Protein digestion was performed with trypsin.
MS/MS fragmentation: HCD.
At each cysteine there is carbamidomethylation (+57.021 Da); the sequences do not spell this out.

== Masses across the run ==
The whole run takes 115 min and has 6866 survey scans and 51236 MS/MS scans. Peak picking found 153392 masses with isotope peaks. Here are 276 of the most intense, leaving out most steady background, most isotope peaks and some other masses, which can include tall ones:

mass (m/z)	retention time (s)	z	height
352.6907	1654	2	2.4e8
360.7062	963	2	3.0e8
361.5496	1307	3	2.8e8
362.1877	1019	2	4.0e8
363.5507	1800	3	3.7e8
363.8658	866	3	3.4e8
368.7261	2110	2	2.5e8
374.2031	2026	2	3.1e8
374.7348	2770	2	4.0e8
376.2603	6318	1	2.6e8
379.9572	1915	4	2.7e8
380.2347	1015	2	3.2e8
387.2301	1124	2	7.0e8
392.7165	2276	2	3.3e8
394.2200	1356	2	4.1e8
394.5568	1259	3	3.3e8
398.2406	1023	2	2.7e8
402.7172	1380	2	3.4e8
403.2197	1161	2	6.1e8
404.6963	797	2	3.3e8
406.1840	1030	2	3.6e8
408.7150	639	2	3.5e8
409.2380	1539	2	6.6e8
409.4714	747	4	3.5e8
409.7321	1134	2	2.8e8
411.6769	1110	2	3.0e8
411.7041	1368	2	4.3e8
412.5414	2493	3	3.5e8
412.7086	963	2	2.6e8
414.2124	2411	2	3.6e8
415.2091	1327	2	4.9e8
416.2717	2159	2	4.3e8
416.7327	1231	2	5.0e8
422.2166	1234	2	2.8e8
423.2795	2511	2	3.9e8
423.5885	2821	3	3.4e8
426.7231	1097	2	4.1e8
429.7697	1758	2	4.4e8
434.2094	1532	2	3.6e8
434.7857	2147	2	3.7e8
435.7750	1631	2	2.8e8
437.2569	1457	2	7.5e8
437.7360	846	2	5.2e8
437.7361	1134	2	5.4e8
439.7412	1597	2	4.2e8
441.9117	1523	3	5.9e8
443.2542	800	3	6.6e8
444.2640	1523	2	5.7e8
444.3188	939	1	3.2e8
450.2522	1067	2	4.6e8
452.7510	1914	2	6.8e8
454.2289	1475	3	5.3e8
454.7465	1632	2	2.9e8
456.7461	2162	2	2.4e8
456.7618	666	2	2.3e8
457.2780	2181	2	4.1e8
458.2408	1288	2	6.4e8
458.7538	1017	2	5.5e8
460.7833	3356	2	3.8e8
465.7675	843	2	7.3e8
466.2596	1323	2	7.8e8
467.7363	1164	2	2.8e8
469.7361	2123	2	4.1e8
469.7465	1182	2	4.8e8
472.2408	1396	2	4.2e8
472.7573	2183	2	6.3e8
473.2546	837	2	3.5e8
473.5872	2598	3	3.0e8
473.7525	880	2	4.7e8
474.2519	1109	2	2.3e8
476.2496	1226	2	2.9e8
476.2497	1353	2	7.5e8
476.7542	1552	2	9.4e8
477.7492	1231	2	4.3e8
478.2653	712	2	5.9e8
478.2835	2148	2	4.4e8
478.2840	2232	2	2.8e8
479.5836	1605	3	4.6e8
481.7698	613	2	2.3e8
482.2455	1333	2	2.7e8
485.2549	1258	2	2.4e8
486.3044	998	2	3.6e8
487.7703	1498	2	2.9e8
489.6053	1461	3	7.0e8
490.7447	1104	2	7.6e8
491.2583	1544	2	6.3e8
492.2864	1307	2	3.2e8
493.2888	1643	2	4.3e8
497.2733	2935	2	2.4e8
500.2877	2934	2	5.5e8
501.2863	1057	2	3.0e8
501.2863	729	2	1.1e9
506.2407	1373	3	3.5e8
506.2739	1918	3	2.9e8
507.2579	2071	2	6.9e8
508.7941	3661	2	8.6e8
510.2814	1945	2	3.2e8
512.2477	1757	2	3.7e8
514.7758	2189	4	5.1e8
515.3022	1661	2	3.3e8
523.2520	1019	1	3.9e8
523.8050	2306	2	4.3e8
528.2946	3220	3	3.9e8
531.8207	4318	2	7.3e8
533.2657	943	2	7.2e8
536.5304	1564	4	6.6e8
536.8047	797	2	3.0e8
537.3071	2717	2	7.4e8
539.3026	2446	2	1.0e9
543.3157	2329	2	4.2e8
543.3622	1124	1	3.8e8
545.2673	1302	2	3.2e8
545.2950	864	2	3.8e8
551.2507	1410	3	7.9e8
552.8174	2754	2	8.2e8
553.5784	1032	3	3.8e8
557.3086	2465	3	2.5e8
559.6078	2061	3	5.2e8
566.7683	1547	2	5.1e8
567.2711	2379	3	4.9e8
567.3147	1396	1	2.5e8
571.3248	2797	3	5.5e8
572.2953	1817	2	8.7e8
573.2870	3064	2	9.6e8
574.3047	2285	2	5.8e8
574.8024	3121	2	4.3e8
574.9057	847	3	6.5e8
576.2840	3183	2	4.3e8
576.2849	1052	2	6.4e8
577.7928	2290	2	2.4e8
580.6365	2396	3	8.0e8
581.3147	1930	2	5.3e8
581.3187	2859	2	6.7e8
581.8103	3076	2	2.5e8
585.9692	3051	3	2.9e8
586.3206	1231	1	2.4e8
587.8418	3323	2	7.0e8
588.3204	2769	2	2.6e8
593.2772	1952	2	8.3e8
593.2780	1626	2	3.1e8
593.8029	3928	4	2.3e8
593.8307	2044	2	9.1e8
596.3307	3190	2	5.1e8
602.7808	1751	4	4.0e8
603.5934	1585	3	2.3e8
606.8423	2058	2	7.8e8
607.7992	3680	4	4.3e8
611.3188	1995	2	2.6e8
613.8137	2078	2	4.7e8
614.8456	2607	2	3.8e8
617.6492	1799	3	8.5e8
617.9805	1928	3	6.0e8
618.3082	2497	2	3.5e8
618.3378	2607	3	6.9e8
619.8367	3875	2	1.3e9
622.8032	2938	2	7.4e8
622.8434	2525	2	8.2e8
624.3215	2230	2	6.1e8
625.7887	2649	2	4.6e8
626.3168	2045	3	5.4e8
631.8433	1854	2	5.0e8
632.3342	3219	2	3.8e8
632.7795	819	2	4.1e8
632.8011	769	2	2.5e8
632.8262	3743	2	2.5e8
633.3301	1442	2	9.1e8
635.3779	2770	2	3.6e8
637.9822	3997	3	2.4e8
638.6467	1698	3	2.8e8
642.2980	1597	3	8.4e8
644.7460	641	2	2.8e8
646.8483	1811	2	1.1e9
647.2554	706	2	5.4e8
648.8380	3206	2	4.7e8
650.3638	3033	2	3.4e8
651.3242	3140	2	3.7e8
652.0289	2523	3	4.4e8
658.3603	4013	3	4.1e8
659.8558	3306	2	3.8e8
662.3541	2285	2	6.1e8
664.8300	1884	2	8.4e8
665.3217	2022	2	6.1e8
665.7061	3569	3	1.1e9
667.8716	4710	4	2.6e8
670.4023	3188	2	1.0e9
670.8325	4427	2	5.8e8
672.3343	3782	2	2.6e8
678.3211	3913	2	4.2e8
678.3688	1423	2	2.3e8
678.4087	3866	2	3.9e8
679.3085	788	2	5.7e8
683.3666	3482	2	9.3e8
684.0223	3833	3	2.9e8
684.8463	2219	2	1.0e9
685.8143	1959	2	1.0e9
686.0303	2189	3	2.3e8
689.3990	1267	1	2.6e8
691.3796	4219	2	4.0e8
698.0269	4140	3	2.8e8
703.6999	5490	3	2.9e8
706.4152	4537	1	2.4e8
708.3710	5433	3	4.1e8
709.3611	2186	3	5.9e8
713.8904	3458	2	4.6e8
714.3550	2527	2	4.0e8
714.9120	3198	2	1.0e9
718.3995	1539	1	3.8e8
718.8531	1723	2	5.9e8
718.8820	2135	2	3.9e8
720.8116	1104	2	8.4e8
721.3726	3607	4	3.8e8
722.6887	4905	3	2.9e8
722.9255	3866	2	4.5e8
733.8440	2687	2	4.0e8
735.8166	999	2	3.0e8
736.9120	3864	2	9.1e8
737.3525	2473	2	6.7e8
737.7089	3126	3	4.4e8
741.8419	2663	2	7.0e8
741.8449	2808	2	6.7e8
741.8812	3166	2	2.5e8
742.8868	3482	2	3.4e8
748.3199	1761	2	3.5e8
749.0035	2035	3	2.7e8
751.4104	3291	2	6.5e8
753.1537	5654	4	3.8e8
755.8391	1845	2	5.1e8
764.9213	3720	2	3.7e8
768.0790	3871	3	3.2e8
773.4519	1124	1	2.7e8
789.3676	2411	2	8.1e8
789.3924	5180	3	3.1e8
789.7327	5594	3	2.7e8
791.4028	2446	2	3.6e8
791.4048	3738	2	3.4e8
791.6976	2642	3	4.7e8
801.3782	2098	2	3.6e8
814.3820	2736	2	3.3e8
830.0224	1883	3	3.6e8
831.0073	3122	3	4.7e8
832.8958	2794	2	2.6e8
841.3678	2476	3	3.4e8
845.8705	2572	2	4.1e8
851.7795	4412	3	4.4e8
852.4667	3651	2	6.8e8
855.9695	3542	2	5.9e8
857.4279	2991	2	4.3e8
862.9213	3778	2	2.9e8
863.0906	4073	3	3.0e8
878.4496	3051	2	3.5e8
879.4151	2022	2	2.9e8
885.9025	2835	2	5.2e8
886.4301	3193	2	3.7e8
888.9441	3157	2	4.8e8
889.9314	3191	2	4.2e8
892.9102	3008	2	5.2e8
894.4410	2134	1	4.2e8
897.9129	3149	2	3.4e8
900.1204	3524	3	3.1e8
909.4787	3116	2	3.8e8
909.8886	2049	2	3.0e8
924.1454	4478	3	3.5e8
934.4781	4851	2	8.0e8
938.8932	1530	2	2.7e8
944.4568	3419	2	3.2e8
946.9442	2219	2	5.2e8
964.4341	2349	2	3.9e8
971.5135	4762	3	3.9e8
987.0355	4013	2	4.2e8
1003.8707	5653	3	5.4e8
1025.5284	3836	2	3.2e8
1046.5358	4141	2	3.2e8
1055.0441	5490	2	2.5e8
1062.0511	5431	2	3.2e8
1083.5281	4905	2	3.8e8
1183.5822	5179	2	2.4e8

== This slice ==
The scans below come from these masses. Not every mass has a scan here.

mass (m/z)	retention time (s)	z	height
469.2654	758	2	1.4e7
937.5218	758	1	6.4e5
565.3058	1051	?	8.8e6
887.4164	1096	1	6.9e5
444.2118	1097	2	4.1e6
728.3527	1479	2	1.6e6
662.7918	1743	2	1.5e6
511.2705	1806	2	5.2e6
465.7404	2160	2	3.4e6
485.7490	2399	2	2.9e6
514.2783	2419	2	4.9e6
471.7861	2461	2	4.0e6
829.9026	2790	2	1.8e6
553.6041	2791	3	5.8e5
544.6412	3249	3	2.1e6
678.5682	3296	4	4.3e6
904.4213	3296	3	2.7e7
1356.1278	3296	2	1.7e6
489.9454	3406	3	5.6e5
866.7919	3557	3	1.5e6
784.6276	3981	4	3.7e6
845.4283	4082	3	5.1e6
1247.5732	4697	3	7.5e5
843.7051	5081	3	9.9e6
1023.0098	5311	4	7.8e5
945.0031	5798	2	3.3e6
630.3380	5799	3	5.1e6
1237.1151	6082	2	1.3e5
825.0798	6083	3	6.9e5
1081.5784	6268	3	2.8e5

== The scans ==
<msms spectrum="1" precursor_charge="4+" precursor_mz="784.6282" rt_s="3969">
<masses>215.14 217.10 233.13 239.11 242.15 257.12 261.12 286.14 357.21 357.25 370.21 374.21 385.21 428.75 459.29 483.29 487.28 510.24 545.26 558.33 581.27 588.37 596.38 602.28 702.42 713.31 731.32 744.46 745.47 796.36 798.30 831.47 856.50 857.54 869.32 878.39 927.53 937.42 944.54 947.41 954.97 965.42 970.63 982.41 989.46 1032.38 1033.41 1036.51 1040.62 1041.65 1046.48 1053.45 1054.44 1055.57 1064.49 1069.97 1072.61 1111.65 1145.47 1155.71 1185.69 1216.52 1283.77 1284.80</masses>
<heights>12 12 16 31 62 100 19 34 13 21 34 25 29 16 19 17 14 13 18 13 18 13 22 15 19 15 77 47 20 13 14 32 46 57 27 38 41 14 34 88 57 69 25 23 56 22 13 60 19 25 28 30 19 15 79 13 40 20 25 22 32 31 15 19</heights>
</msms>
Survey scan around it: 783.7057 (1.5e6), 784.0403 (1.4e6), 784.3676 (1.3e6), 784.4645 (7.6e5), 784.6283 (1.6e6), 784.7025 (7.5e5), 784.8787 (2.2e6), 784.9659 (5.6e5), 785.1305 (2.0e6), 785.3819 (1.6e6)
Candidates:
- KTDAEGEFSVYGEEDETHAIAPYLLITH (confidence 0.99)
Assigned peaks:
- y2, 257.12
- b9-18, 947.41
- b10, 1064.49
- b7, 731.32
- b9, 965.42
- y4(2+), 242.15
- y18(2+), 1036.51
- y17(2+), 954.97
- y7, 856.50
- y8, 927.53
- b8, 878.39
- y3, 370.21
- y2-18, 239.11
- b10-18, 1046.48
- internal PYL, 374.21
- y5, 596.38
- y10, 1111.65
- internal PY, 261.12
- y9, 1040.62
- b5, 545.26
- y4, 483.29
- internal PY-28, 233.13
- y7(2+), 428.75
- b6, 602.28
- b7-18, 713.31
- internal IT, 215.14

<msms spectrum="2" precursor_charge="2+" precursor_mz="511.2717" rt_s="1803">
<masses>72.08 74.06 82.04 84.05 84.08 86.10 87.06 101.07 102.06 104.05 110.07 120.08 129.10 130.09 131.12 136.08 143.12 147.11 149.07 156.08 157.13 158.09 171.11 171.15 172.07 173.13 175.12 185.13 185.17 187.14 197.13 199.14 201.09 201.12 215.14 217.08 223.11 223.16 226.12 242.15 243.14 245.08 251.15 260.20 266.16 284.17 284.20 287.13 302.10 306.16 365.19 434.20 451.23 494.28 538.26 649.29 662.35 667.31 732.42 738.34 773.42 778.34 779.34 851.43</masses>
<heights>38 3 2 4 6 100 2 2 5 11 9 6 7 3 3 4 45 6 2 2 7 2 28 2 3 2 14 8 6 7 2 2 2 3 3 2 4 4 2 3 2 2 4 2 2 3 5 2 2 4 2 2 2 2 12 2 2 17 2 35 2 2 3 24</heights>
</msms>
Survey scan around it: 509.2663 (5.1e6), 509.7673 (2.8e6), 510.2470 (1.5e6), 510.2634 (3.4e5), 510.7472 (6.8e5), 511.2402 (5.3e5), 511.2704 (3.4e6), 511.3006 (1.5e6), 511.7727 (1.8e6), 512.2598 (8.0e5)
Candidates:
- AVIAESFER (confidence 0.99)
Assigned peaks:
- immonium L/I, 86.10
- a2, 143.12
- immonium V, 72.08
- y6, 738.34
- b2, 171.11
- y7, 851.43
- y5, 667.31
- y1, 175.12
- y4, 538.26
- internal IA, 185.13
- internal IA-28, 157.13
- immonium F, 120.08
- b3, 284.20
- immonium E, 102.06
- immonium E-18, 84.05
- y3, 451.23
- y2-17, 287.13
- internal AE, 201.09
- y5-18, 649.29
- y1-17, 158.09
- internal ES, 217.08
- y3-17, 434.20

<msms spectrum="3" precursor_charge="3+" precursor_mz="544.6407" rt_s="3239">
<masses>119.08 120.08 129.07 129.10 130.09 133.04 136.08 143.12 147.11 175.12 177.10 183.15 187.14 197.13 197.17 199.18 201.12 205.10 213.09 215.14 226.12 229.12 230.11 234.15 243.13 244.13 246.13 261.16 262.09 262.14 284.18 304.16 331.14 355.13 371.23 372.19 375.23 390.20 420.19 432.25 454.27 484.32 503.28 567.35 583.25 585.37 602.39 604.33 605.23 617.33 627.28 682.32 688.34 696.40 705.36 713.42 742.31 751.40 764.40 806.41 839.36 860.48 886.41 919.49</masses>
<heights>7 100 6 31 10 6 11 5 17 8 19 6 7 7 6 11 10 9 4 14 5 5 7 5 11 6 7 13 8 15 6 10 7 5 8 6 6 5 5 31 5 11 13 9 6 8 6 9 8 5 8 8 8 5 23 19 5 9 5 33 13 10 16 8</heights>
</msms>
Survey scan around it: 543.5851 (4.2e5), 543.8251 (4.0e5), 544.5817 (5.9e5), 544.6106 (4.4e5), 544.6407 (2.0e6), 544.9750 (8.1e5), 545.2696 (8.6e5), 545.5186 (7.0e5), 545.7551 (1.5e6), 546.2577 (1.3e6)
Candidates:
- KIEITQLTCLGLDK (confidence 0.99)
Assigned peaks:
- y7, 806.41
- y1-18, 129.10
- y4, 432.25
- y6, 705.36
- b6, 713.42
- y1, 147.11
- y2, 262.14
- b4, 484.32
- y1-17, 130.09
- b5-18, 567.35
- y8, 919.49
- b3, 371.23
- y6-17, 688.34
- b5, 585.37
- internal CLG, 331.14
- immonium C(cam), 133.04
- y2-18, 244.13
- y3, 375.23
- b5-18(2+), 284.18
- b4-17(2+), 234.15
- b6-17, 696.40

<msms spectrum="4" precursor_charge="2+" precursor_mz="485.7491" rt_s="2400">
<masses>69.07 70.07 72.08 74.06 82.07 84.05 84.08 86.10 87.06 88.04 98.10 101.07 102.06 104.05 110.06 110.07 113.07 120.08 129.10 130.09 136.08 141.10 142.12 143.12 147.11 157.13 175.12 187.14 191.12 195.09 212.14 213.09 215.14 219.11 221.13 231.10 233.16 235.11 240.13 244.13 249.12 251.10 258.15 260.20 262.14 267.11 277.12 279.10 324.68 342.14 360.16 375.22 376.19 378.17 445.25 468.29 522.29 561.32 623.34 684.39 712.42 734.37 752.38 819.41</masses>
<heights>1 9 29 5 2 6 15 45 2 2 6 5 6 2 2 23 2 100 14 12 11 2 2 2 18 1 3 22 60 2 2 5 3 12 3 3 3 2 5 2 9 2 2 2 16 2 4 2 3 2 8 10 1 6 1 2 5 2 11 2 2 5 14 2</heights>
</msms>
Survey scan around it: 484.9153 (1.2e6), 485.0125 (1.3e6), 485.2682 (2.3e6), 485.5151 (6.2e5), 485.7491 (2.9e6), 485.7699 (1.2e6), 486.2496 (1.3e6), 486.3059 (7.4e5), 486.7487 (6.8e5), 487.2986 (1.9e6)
Candidates:
- AFETFIDK (confidence 0.99)
Assigned peaks:
- immonium F, 120.08
- a2, 191.12
- immonium L/I, 86.10
- y1, 147.11
- y2, 262.14
- immonium K-17, 84.08
- y1-18, 129.10
- y6, 752.38
- b2, 219.11
- y1-17, 130.09
- y5, 623.34
- y3, 375.22
- internal TF, 249.12
- internal FET-18, 360.16
- immonium E-18, 84.05
- immonium E, 102.06
- internal FET, 378.17
- internal ET-18, 213.09
- y4, 522.29
- immonium T, 74.06
- y6-18, 734.37
- internal FE, 277.12
- internal TF-28, 221.13
- internal ET, 231.10
- y2-18, 244.13
- immonium D, 88.04
- internal FID, 376.19

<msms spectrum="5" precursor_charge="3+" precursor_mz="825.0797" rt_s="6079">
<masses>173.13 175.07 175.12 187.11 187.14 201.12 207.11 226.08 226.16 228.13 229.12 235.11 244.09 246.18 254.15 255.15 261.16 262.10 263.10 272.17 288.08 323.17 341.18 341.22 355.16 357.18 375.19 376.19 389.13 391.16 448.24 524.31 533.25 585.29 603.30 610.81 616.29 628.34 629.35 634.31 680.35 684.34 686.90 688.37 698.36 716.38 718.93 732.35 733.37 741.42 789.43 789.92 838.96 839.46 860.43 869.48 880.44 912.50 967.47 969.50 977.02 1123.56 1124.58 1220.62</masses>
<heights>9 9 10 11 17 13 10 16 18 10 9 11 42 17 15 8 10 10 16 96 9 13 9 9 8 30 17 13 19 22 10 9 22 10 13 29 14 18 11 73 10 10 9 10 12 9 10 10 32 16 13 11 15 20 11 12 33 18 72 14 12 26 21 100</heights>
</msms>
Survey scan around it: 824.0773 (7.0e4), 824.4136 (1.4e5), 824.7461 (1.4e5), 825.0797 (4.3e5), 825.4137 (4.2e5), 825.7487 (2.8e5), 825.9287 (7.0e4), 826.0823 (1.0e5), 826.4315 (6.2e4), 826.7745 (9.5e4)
Candidates:
- SSSILDLFDQFPGVSFVTGDDVK (confidence 0.99)
Assigned peaks:
- y12, 1220.62
- y6, 634.31
- y9, 967.47
- b3-18, 244.09
- y8, 880.44
- y7, 733.37
- b4-18, 357.18
- y12(2+), 610.81
- y11, 1123.56
- internal FDQ, 391.16
- y5, 533.25
- internal TGDD, 389.13
- b4, 375.19
- y2, 246.18
- internal FD, 263.10
- internal PGV, 254.15
- y6-18, 616.29
- internal SI, 201.12
- b6, 603.30
- internal DLF, 376.19
- internal SF, 235.11
- internal VS, 187.11
- internal SF-28, 207.11
- internal LF, 261.16
- y13(2+), 684.34
- b6-18, 585.29
- b3, 262.10
- internal GDD, 288.08
- b7, 716.38
- b2, 175.07
- internal LD, 229.12
- internal PGVS, 341.18
- internal SI-28, 173.13

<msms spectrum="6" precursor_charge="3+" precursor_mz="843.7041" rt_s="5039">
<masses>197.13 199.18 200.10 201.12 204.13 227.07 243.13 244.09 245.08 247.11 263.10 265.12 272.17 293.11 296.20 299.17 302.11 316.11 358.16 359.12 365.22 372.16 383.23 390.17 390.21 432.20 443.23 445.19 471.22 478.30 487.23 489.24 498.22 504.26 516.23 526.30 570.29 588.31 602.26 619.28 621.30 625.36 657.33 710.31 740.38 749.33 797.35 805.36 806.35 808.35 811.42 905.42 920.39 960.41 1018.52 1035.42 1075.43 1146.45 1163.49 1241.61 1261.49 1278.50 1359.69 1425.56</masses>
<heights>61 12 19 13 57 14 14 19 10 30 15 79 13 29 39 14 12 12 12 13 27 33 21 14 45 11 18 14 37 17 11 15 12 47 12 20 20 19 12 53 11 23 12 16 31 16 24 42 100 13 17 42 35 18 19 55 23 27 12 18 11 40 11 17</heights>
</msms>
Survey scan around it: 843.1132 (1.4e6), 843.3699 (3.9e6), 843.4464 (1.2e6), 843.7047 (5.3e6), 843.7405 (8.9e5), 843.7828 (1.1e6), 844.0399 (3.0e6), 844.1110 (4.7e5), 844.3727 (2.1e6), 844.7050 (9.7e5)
Candidates: no peptide assigned
Seems to contain ions of: EYPVVSIEDAFDQDDWDNWGK [z=3] - y2 204.13, b2 293.11, b3 390.17, y3 390.21, b4 489.24, y4 504.26, b5 588.31, y5 619.28, y6 805.36, y7 920.39, y8 1035.42, y10 1278.50

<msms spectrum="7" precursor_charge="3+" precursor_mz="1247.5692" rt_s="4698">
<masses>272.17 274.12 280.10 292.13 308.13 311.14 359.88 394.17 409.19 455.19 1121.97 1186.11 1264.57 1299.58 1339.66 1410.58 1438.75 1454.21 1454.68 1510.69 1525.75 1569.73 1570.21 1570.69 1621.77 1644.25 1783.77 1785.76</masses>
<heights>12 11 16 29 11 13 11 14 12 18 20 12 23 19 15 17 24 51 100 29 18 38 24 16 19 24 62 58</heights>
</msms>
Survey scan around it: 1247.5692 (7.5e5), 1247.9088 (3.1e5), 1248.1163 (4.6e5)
Candidates: none found

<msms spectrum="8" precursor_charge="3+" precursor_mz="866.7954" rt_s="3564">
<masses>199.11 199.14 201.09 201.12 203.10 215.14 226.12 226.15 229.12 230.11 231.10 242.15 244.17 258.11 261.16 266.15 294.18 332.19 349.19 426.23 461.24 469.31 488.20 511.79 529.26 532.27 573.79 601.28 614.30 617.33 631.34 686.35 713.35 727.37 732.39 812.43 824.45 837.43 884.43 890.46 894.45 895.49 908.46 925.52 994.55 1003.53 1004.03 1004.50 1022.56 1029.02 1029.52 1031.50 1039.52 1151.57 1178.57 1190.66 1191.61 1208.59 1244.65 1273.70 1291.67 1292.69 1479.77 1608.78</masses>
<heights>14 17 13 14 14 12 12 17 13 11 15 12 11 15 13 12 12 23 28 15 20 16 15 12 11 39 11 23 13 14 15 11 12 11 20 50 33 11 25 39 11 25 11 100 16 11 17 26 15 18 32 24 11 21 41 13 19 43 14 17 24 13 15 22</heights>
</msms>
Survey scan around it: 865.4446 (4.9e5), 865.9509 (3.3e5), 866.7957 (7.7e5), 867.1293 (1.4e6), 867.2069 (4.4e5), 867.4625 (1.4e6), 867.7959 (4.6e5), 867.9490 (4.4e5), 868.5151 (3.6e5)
Candidates:
- VVITFHDLPPATVGFNGTTVAEANK (confidence 0.99)
Assigned peaks:
- b8, 925.52
- b7, 812.43
- y12, 1208.59
- y5, 532.27
- y9, 890.46
- y10, 1004.50
- y3, 332.19
- y11, 1151.57
- y7, 732.39
- y4, 461.24
- y23-18(2+), 1191.61
- b12-18, 1273.70
- b2, 199.14
- b9, 1022.56
- internal PATVG, 426.23
- y6, 631.34
- internal TV, 201.12
- internal TT, 203.10
- internal DL, 229.12
- internal AE, 201.09
- b11, 1190.66
- y2, 261.16
- b9(2+), 511.79
- internal IT, 215.14
- internal PPA, 266.15
- y17(2+), 837.43

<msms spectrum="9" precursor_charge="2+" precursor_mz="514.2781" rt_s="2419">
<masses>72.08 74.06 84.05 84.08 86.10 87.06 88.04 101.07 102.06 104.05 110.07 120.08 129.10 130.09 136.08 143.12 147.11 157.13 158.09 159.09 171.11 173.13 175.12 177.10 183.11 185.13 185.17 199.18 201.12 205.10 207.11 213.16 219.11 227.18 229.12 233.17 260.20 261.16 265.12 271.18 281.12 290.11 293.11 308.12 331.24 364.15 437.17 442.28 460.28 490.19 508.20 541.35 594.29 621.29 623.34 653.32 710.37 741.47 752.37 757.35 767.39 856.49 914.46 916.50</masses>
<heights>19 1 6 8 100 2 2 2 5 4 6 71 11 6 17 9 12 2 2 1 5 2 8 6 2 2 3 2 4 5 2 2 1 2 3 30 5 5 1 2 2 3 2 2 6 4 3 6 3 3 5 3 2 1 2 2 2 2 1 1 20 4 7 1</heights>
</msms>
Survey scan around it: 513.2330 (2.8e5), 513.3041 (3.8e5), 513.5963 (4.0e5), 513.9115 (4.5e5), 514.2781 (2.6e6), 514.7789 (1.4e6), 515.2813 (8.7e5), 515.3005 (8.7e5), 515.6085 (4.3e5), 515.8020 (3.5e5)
Candidates:
- LFGSYEALK (confidence 0.99)
Assigned peaks:
- immonium L/I, 86.10
- immonium F, 120.08
- a2, 233.17
- y7, 767.39
- immonium Y, 136.08
- y1, 147.11
- y1-18, 129.10
- immonium K-17, 84.08
- y8, 914.46
- immonium E-18, 84.05
- internal FG-28, 177.10
- y1-17, 130.09
- y3, 331.24
- y2, 260.20
- immonium E, 102.06
- internal FG, 205.10
- b2, 261.16
- internal YEA, 364.15
- y4, 460.28
- internal GSY-18, 290.11
- internal GSYE, 437.17
- internal YE, 293.11
- y6, 710.37
- internal AL, 185.13
- y5, 623.34
- internal AL-28, 157.13
- internal GSY, 308.12
- internal YE-28, 265.12

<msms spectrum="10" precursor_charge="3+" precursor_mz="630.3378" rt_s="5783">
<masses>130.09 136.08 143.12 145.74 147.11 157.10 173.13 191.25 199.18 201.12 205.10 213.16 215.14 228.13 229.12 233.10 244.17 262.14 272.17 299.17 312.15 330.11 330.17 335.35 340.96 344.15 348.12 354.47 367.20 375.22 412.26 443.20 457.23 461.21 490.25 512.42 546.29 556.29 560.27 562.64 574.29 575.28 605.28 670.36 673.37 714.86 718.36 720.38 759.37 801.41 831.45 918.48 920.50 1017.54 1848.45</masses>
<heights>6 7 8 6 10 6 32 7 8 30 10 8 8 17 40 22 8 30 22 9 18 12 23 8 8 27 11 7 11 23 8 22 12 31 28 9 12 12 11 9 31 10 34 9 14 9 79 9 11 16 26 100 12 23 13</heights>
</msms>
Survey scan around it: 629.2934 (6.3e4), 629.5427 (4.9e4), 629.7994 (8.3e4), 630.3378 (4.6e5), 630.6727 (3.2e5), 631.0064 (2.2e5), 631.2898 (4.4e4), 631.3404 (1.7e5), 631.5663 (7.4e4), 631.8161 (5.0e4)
Candidates:
- IDTMIVQAVSLLDDLDK (confidence 0.99)
Assigned peaks:
- y8, 918.48
- y6, 718.36
- b2, 229.12
- y5, 605.28
- b5, 574.29
- b4, 461.21
- a2, 201.12
- y2, 262.14
- y4, 490.25
- internal LDD, 344.15
- y7, 831.45
- b3, 330.17
- y9, 1017.54
- y3, 375.22
- b4-18, 443.20
- internal TM, 233.10
- b3-18, 312.15
- internal VQ, 228.13
- internal DTM-18, 330.11
- a5, 546.29
- internal LLDD, 457.23
- internal DTM, 348.12
- internal TM-28, 205.10
- y1, 147.11
- internal VQA, 299.17
- internal IV, 213.16
- internal IVQA, 412.26
- y1-17, 130.09

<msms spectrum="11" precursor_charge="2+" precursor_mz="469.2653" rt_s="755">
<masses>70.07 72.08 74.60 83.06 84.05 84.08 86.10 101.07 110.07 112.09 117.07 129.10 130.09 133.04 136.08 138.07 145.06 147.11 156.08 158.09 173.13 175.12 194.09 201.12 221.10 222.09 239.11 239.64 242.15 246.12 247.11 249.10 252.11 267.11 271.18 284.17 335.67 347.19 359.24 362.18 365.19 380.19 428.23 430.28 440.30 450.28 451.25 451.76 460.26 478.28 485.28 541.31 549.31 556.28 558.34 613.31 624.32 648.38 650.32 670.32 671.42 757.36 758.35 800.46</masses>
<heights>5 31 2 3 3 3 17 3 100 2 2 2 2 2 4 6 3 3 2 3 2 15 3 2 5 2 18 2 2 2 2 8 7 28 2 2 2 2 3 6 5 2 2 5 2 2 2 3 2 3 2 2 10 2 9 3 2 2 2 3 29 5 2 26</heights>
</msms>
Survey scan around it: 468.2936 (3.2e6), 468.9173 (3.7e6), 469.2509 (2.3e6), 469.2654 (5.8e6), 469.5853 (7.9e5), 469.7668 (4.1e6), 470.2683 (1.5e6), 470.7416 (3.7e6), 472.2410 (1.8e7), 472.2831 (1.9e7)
Candidates:
- HELQAAIR (confidence 0.99)
Assigned peaks:
- immonium H, 110.07
- y6, 671.42
- b2, 267.11
- y7, 800.46
- a2, 239.11
- immonium L/I, 86.10
- y1, 175.12
- y5, 558.34
- b2-18, 249.10
- b3-18, 362.18
- y4, 430.28
- immonium E-18, 84.05
- immonium Q, 101.07
- y1-17, 158.09
- y3, 359.24
- b3, 380.19
- b6, 650.32
- y5-17, 541.31
- y2-17, 271.18
- prec-18(2+), 460.26
- internal LQ, 242.15
- immonium R-17, 112.09
Probable second peptide in the scan: HNLIAVSGGGASGHK [z=3] - y1 147.11, b2 252.11, y2 284.17, b3 365.19, y4 428.23, b4 478.28, b5 549.31, y6 556.28, y7 613.31, y8 670.32, y9 757.36

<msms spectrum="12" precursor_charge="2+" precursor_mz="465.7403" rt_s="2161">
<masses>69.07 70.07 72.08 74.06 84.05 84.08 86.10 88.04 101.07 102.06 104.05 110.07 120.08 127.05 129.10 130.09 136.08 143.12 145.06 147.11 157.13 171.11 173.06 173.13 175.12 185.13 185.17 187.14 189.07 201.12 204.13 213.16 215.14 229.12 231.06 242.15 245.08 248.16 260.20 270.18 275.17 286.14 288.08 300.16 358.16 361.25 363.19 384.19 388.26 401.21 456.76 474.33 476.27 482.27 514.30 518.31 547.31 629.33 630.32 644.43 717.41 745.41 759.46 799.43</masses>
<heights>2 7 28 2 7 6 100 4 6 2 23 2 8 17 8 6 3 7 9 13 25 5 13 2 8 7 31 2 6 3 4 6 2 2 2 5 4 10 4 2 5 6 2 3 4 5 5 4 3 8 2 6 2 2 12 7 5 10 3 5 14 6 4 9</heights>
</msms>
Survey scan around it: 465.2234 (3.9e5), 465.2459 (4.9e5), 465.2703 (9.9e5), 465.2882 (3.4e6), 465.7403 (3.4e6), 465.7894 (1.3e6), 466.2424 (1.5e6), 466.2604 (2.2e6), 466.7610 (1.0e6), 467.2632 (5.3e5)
Candidates:
- MGIDLPER (confidence 0.90)
Assigned peaks:
- immonium L/I, 86.10
- immonium M, 104.05
- y4, 514.30
- y5, 629.33
- y7, 799.43
- y1, 175.12
- y3, 401.21
- immonium P, 70.07
- immonium E-18, 84.05
- internal GID, 286.14
- b2, 189.07
- immonium D, 88.04
- y3-17, 384.19
- immonium E, 102.06

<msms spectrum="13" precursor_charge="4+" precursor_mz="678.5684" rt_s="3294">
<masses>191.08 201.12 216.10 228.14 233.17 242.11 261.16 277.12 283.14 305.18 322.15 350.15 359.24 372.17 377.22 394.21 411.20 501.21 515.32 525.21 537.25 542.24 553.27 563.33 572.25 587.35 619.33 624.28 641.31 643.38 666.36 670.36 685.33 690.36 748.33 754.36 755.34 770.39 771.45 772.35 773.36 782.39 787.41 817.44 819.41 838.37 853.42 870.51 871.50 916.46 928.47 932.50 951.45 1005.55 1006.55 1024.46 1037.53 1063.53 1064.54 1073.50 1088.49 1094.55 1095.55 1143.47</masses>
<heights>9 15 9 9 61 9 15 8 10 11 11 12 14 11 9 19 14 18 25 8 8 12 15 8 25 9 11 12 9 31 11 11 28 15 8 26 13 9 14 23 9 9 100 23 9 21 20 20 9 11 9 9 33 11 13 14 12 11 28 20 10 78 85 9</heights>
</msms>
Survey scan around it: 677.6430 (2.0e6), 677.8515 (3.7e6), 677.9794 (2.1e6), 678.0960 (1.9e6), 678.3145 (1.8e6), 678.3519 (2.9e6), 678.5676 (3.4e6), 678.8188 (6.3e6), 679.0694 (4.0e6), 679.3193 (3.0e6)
Candidates:
- AYHEALSVSDITNSCFEPANQMVK (confidence 0.99)
Assigned peaks:
- y7, 787.41
- b6, 685.33
- b7-18, 754.36
- b5, 572.25
- b7, 772.35
- b10, 1073.50
- b8-18, 853.42
- y7(2+), 394.21
- b4, 501.21
- y6, 690.36
- internal PANQ, 411.20
- internal PANQM, 542.24
- b3, 372.17
- y8, 916.46
- y5, 619.33
- y9, 1063.53
- internal PAN, 283.14
- internal PANQMV, 641.31
- y3, 377.22
- y7-17, 770.39
- b10(2+), 537.25

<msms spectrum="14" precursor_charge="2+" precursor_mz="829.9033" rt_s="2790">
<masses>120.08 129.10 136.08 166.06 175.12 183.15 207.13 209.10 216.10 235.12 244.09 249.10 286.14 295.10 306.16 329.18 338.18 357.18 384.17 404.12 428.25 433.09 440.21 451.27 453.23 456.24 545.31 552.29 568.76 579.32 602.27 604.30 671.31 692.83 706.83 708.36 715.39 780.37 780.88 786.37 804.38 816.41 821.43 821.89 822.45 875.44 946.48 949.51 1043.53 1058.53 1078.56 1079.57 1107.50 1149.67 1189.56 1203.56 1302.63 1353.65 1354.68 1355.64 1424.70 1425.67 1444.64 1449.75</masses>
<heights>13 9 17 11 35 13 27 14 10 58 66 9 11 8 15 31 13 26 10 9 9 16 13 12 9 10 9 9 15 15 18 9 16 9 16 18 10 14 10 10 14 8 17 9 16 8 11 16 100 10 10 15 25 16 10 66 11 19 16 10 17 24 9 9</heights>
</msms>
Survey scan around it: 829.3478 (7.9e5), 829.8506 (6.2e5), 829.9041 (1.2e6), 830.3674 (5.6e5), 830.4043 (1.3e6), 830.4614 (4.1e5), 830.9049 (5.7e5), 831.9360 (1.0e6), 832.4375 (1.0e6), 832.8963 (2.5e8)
Candidates:
- AGDLVCPACGLVVGDR (confidence 0.99)
Assigned peaks:
- y10, 1043.53
- b3, 244.09
- y11, 1203.56
- y1, 175.12
- a4, 329.18
- b4, 357.18
- y13(2+), 708.36
- internal GDL, 286.14
- y12, 1302.63
- y9, 946.48
- b5, 456.24
- a3, 216.10
- y5, 545.31
- a5, 428.25
- y8, 875.44

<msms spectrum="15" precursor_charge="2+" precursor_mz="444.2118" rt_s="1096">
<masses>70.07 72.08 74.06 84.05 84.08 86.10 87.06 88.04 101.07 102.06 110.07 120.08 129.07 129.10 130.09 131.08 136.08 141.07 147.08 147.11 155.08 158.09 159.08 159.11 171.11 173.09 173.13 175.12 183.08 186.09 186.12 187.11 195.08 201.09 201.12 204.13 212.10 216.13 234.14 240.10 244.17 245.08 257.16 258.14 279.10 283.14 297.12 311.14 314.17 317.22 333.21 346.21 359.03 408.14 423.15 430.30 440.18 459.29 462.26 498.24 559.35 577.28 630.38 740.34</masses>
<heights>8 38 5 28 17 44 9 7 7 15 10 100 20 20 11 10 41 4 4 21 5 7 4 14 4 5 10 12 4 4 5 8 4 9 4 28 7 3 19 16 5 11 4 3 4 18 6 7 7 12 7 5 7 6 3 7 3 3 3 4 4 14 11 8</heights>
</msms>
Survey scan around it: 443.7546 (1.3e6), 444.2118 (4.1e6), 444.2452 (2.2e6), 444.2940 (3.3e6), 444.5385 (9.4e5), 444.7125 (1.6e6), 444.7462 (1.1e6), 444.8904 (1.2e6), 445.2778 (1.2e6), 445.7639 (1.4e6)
Candidates:
- FYDEVSK (confidence 0.99)
Assigned peaks:
- immonium F, 120.08
- immonium Y, 136.08
- immonium V, 72.08
- immonium E-18, 84.05
- y1, 147.11
- y1-18, 129.10
- y2, 234.14
- a2, 283.14
- immonium K-17, 84.08
- immonium E, 102.06
- y5, 577.28
- y1-17, 130.09
- y6, 740.34
- b2, 311.14
- immonium D, 88.04
- y3, 333.21
- internal YDE, 408.14
- y4, 462.26
- y2-18, 216.13

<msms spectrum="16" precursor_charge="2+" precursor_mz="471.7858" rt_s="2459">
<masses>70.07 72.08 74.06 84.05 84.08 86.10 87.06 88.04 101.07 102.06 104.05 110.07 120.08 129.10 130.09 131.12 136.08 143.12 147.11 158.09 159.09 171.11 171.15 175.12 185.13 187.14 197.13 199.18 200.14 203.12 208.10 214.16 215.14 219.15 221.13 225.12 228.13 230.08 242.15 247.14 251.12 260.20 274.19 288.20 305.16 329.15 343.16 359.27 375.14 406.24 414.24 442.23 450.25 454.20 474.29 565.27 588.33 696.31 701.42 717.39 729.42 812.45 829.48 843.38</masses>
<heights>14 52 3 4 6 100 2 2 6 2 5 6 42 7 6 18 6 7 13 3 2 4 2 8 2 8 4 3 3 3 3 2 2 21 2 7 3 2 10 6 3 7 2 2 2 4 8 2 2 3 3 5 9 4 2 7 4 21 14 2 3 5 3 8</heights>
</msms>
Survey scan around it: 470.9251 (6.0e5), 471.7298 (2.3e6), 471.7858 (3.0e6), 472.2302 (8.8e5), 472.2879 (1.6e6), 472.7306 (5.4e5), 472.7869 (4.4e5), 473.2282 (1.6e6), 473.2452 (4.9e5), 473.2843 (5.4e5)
Candidates:
- LQLNDVIK (confidence 0.99)
Assigned peaks:
- immonium L/I, 86.10
- immonium V, 72.08
- y6, 701.42
- y1, 147.11
- b2, 242.15
- internal LND, 343.16
- y2, 260.20
- y1-18, 129.10
- b2-17, 225.12
- immonium K-17, 84.08
- immonium Q, 101.07
- y1-17, 130.09
- y7-17, 812.45
- internal LNDV, 442.23
- immonium Q-17, 84.05
- internal NDV, 329.15
- y5, 588.33
- internal LN-28, 200.14
- internal LN, 228.13
- y7-18(2+), 406.24
- y7, 829.48
- a2, 214.16
- y3, 359.27
- internal ND, 230.08
- y4, 474.29
- immonium N, 87.06
- immonium D, 88.04

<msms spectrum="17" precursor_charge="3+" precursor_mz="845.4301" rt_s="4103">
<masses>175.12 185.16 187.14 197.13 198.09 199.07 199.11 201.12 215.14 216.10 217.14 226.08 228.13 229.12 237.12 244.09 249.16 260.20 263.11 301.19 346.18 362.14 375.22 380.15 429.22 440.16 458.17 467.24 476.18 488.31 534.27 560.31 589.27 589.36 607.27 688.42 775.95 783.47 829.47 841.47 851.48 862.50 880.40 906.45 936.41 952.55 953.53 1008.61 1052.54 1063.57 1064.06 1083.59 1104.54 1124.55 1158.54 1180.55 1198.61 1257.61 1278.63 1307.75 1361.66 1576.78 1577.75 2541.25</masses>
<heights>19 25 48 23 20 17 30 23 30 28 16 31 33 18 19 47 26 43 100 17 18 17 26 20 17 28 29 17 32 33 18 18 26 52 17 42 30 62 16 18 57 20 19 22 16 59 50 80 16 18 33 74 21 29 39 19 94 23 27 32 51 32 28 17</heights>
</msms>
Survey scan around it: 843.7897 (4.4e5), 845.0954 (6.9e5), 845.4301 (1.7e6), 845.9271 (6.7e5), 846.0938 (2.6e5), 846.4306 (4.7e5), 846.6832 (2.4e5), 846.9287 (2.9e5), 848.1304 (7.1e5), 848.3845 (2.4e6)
Candidates:
- YLVPEDKIGGTYDMTYVTLDIK (confidence 0.99)
Assigned peaks:
- y10, 1198.61
- y9, 1083.59
- y8, 952.55
- y7, 851.48
- y5, 589.36
- y11, 1361.66
- y2, 260.20
- y6, 688.42
- y4, 488.31
- internal IGG, 228.13
- y14, 1576.78
- internal GGT, 216.10
- a2, 249.16
- y3, 375.22
- internal TYD, 380.15
- internal GGT-18, 198.09
- internal TYD-18, 362.14

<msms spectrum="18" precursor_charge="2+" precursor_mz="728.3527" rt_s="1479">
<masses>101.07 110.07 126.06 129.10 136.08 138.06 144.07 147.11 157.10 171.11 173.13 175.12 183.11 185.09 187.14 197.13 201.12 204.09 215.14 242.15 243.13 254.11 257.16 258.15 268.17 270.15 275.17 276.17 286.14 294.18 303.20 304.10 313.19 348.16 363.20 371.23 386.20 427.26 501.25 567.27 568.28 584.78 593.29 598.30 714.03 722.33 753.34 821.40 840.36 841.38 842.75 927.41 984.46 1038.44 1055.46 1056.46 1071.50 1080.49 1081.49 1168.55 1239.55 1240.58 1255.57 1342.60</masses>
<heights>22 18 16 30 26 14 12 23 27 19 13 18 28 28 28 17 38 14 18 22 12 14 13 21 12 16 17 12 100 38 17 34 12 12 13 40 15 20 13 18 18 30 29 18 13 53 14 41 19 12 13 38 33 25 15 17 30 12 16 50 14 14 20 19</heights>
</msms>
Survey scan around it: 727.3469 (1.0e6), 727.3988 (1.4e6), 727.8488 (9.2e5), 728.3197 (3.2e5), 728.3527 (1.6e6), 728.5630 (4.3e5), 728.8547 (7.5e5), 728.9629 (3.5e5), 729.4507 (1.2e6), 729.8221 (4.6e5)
Candidates:
- ISSPSYVETESTR (confidence 0.99)
Assigned peaks:
- y6, 722.33
- y10, 1168.55
- y7, 821.40
- b2, 201.12
- y8, 984.46
- y9, 1071.50
- y10(2+), 584.78
- y5, 593.29
- b2-18, 183.11
- immonium Y, 136.08
- y11, 1255.57
- y12, 1342.60
- y1, 175.12
- b3-18, 270.15
- a2, 173.13
- y3, 363.20
- internal PSY, 348.16
- y2, 276.17

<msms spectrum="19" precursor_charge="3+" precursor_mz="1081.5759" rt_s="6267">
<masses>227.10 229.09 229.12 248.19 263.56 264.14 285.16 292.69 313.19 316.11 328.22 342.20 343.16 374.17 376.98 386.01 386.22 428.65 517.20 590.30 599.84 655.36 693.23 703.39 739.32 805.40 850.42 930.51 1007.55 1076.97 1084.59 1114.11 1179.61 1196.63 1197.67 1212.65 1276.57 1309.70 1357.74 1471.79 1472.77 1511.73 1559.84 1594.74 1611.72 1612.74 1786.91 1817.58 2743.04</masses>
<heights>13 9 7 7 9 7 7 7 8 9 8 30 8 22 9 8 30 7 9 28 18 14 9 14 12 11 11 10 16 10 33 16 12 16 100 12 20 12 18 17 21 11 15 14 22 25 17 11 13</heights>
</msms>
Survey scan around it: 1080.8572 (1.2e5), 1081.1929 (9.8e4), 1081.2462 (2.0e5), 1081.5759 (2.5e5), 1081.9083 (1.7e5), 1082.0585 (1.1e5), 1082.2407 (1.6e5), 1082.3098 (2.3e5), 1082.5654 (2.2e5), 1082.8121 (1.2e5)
Candidates:
- IVEVPSGSVVDNLIDIDFMPGLNLIGFPNR isolated at M+2 (confidence 0.90)
Assigned peaks:
- y11, 1197.67
- b3, 342.20
- y3, 386.22
- y5, 590.30
- b12, 1196.63
- y6, 703.39
- b13, 1309.70
- y8, 930.51
- internal DNL, 343.16

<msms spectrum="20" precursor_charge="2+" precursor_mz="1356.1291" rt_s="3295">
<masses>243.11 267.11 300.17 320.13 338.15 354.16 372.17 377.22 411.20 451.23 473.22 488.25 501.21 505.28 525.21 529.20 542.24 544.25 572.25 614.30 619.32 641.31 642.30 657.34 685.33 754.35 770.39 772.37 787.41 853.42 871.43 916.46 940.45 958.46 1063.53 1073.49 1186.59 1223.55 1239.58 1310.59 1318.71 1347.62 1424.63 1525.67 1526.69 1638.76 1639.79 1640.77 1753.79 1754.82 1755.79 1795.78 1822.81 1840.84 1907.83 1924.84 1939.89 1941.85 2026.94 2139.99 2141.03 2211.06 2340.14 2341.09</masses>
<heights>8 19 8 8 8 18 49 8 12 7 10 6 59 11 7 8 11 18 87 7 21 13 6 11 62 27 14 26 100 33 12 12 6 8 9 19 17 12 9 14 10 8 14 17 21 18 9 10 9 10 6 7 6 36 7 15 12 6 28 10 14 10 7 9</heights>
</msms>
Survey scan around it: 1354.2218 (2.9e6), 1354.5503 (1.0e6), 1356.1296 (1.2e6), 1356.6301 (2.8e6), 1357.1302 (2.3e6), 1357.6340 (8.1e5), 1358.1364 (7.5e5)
The same neutral mass as scan 13, in a different charge state and at about the same time. Shared peaks include that scan's b6, b7, b10, y3, y5, y7, y8 and y9.
Candidates:
- AYHEALSVSDITNSCFEPANQMVK (confidence 0.99)
Assigned peaks:
- y7, 787.41
- b5, 572.25
- b6, 685.33
- b4, 501.21
- b3, 372.17
- y16, 1840.84
- b8-18, 853.42
- y18, 2026.94
- b7-18, 754.35
- b7, 772.37
- y13+i, 1526.69
- y5, 619.32
- b10, 1073.49
- internal HE, 267.11
- b3-18, 354.16
- y14, 1638.76
- a5, 544.25
- y13, 1525.67
- b11, 1186.59
- b17, 1924.84
- y7-17, 770.39
- y12, 1424.63
- y11, 1310.59
- internal PANQMV, 641.31
- internal PANQ, 411.20
- y17, 1939.89
- b8, 871.43
- y10, 1223.55
- y8, 916.46
- y4, 505.28
- internal PANQM, 542.24
- a6, 657.34
- y19, 2139.99
- y20, 2211.06
- a4, 473.22
- y15, 1753.79
- y9, 1063.53
- internal NQ, 243.11
- y3, 377.22
- b9, 958.46
- internal HEA, 338.15
- prec-17(2+), 1347.62
- internal HEA-18, 320.13
- b17-17, 1907.83
- internal HEAL, 451.23
- b16, 1795.78
- y4-17, 488.25
- y16-18, 1822.81
- b9-18, 940.45

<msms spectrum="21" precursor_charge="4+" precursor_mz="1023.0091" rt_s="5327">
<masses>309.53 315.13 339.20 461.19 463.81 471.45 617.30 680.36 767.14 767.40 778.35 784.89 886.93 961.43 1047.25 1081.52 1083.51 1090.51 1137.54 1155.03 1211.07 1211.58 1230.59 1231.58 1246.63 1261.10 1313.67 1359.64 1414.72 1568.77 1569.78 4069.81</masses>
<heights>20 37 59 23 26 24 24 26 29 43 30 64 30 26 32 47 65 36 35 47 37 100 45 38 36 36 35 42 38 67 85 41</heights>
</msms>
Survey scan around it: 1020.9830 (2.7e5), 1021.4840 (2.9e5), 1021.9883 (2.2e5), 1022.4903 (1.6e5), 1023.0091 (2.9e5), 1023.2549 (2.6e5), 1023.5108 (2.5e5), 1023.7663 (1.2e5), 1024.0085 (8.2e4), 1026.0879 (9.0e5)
Candidates:
- FPGSFTANNATPIFLGHGTDDFLVPLQFGQMSEQYIK isolated at M+1 (confidence 0.45)
- FPGSFTAN[+0.9840]NATPIFLGHGTDDFLVPLQFGQMSEQYIK (confidence 0.05)
- FPGSFTANN[+0.9840]ATPIFLGHGTDDFLVPLQFGQMSEQYIK (confidence 0.05)
- other (confidence 0.45)
The 1 Da shift has two readings: isotope or deamidation.
Assigned peaks for the leading candidate:
- b23(2+)+i, 1211.58
- y13+i, 1569.78
- y13, 1568.77
- y9, 1083.51
- y13(2+), 784.89
- internal PLQ, 339.20
- y10, 1230.59
- y6, 767.40
- b23(2+), 1211.07
- b11-18, 1090.51
- b17(2+), 886.93
- y5, 680.36

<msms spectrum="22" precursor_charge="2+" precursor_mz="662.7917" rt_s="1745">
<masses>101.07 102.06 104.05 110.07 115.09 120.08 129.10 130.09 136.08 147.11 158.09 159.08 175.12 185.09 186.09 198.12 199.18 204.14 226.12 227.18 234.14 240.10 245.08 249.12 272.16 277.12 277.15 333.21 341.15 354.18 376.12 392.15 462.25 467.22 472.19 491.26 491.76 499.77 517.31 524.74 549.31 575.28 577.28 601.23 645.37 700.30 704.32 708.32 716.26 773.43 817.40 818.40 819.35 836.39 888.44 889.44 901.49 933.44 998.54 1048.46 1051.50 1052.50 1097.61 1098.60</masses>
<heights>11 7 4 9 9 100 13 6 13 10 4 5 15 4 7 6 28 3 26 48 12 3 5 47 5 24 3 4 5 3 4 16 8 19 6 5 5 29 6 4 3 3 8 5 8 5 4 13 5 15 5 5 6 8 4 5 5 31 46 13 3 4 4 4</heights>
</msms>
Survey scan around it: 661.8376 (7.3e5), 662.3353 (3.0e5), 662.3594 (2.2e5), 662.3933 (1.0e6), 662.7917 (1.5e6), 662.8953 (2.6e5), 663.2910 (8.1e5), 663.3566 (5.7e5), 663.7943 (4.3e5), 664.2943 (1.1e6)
Candidates:
- FEDPQMDEVSK (confidence 0.99)
Assigned peaks:
- immonium F, 120.08
- a2, 249.12
- y8, 933.44
- internal PQ, 226.12
- b2, 277.12
- y8(2+), 467.22
- b3, 392.15
- y1-18, 129.10
- y9, 1048.46
- y6, 708.32
- y2, 234.14
- immonium Q, 101.07
- y1, 147.11
- y5, 577.28
- y7, 836.39
- y4, 462.25
- immonium E, 102.06
- internal DPQM, 472.19
- internal PQ-28, 198.12
- y7-17, 819.35
- y1-17, 130.09
- internal PQMDE, 601.23
- internal ED, 245.08
- internal PQMDEV, 700.30
- internal DPQ, 341.15
- y3, 333.21
- y9(2+), 524.74
- internal MDE, 376.12
- immonium M, 104.05
Probable second peptide in the scan: ILVPQQQGSVVR [z=2] - y1 175.12, b2 227.18, y5 517.31, y6 645.37, y7 773.43, y8 901.49, y9 998.54, y10 1097.61

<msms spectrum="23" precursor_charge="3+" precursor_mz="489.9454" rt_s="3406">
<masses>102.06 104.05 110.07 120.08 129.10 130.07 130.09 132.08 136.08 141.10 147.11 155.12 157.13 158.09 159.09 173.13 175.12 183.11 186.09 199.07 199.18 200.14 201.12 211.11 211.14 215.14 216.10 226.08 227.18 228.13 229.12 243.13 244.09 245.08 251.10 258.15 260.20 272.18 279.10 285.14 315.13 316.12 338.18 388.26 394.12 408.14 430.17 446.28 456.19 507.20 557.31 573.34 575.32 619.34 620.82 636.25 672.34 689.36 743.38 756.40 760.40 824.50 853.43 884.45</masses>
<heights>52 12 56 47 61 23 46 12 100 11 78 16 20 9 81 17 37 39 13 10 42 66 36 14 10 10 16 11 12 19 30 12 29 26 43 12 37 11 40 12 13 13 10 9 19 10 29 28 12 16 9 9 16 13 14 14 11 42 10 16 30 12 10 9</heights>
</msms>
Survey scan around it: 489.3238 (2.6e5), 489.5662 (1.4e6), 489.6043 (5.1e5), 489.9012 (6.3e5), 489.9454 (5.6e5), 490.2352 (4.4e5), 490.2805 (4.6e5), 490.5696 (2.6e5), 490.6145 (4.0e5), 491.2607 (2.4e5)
Candidates:
- NLESSISHLVLQK (confidence 0.90)
Assigned peaks:
- y1, 147.11
- a2, 200.14
- y1-18, 129.10
- immonium H, 110.07
- immonium E, 102.06
- y1-17, 130.09
- b2, 228.13
- b2-17, 211.11
- y7, 824.50
- y2-17, 258.15
- y3, 388.26

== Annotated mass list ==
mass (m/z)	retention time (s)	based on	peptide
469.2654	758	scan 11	HELQAAIR
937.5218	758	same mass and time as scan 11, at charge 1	HELQAAIR
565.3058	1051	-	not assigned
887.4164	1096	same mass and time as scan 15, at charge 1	FYDEVSK
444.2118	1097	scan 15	FYDEVSK
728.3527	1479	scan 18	ISSPSYVETESTR
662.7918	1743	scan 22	FEDPQMDEVSK
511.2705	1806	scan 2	AVIAESFER
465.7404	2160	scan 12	MGIDLPER
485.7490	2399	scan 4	AFETFIDK
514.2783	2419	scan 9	LFGSYEALK
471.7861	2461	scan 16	LQLNDVIK
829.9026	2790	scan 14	AGDLVCPACGLVVGDR
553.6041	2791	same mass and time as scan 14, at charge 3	AGDLVCPACGLVVGDR
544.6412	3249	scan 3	KIEITQLTCLGLDK
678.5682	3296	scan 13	AYHEALSVSDITNSCFEPANQMVK
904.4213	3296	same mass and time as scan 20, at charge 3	AYHEALSVSDITNSCFEPANQMVK
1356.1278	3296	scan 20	AYHEALSVSDITNSCFEPANQMVK
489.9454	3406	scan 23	NLESSISHLVLQK
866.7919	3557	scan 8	VVITFHDLPPATVGFNGTTVAEANK
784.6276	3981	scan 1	KTDAEGEFSVYGEEDETHAIAPYLLITH
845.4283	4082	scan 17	YLVPEDKIGGTYDMTYVTLDIK
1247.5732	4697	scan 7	not assigned
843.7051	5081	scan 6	not assigned
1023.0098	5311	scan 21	FPGSFTANNATPIFLGHGTDDFLVPLQFGQMSEQYIK isolated at M+1 (only a guess)
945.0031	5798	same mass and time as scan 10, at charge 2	IDTMIVQAVSLLDDLDK
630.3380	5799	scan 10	IDTMIVQAVSLLDDLDK
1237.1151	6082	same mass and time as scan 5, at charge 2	SSSILDLFDQFPGVSFVTGDDVK
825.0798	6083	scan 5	SSSILDLFDQFPGVSFVTGDDVK
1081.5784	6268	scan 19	IVEVPSGSVVDNLIDIDFMPGLNLIGFPNR isolated at M+2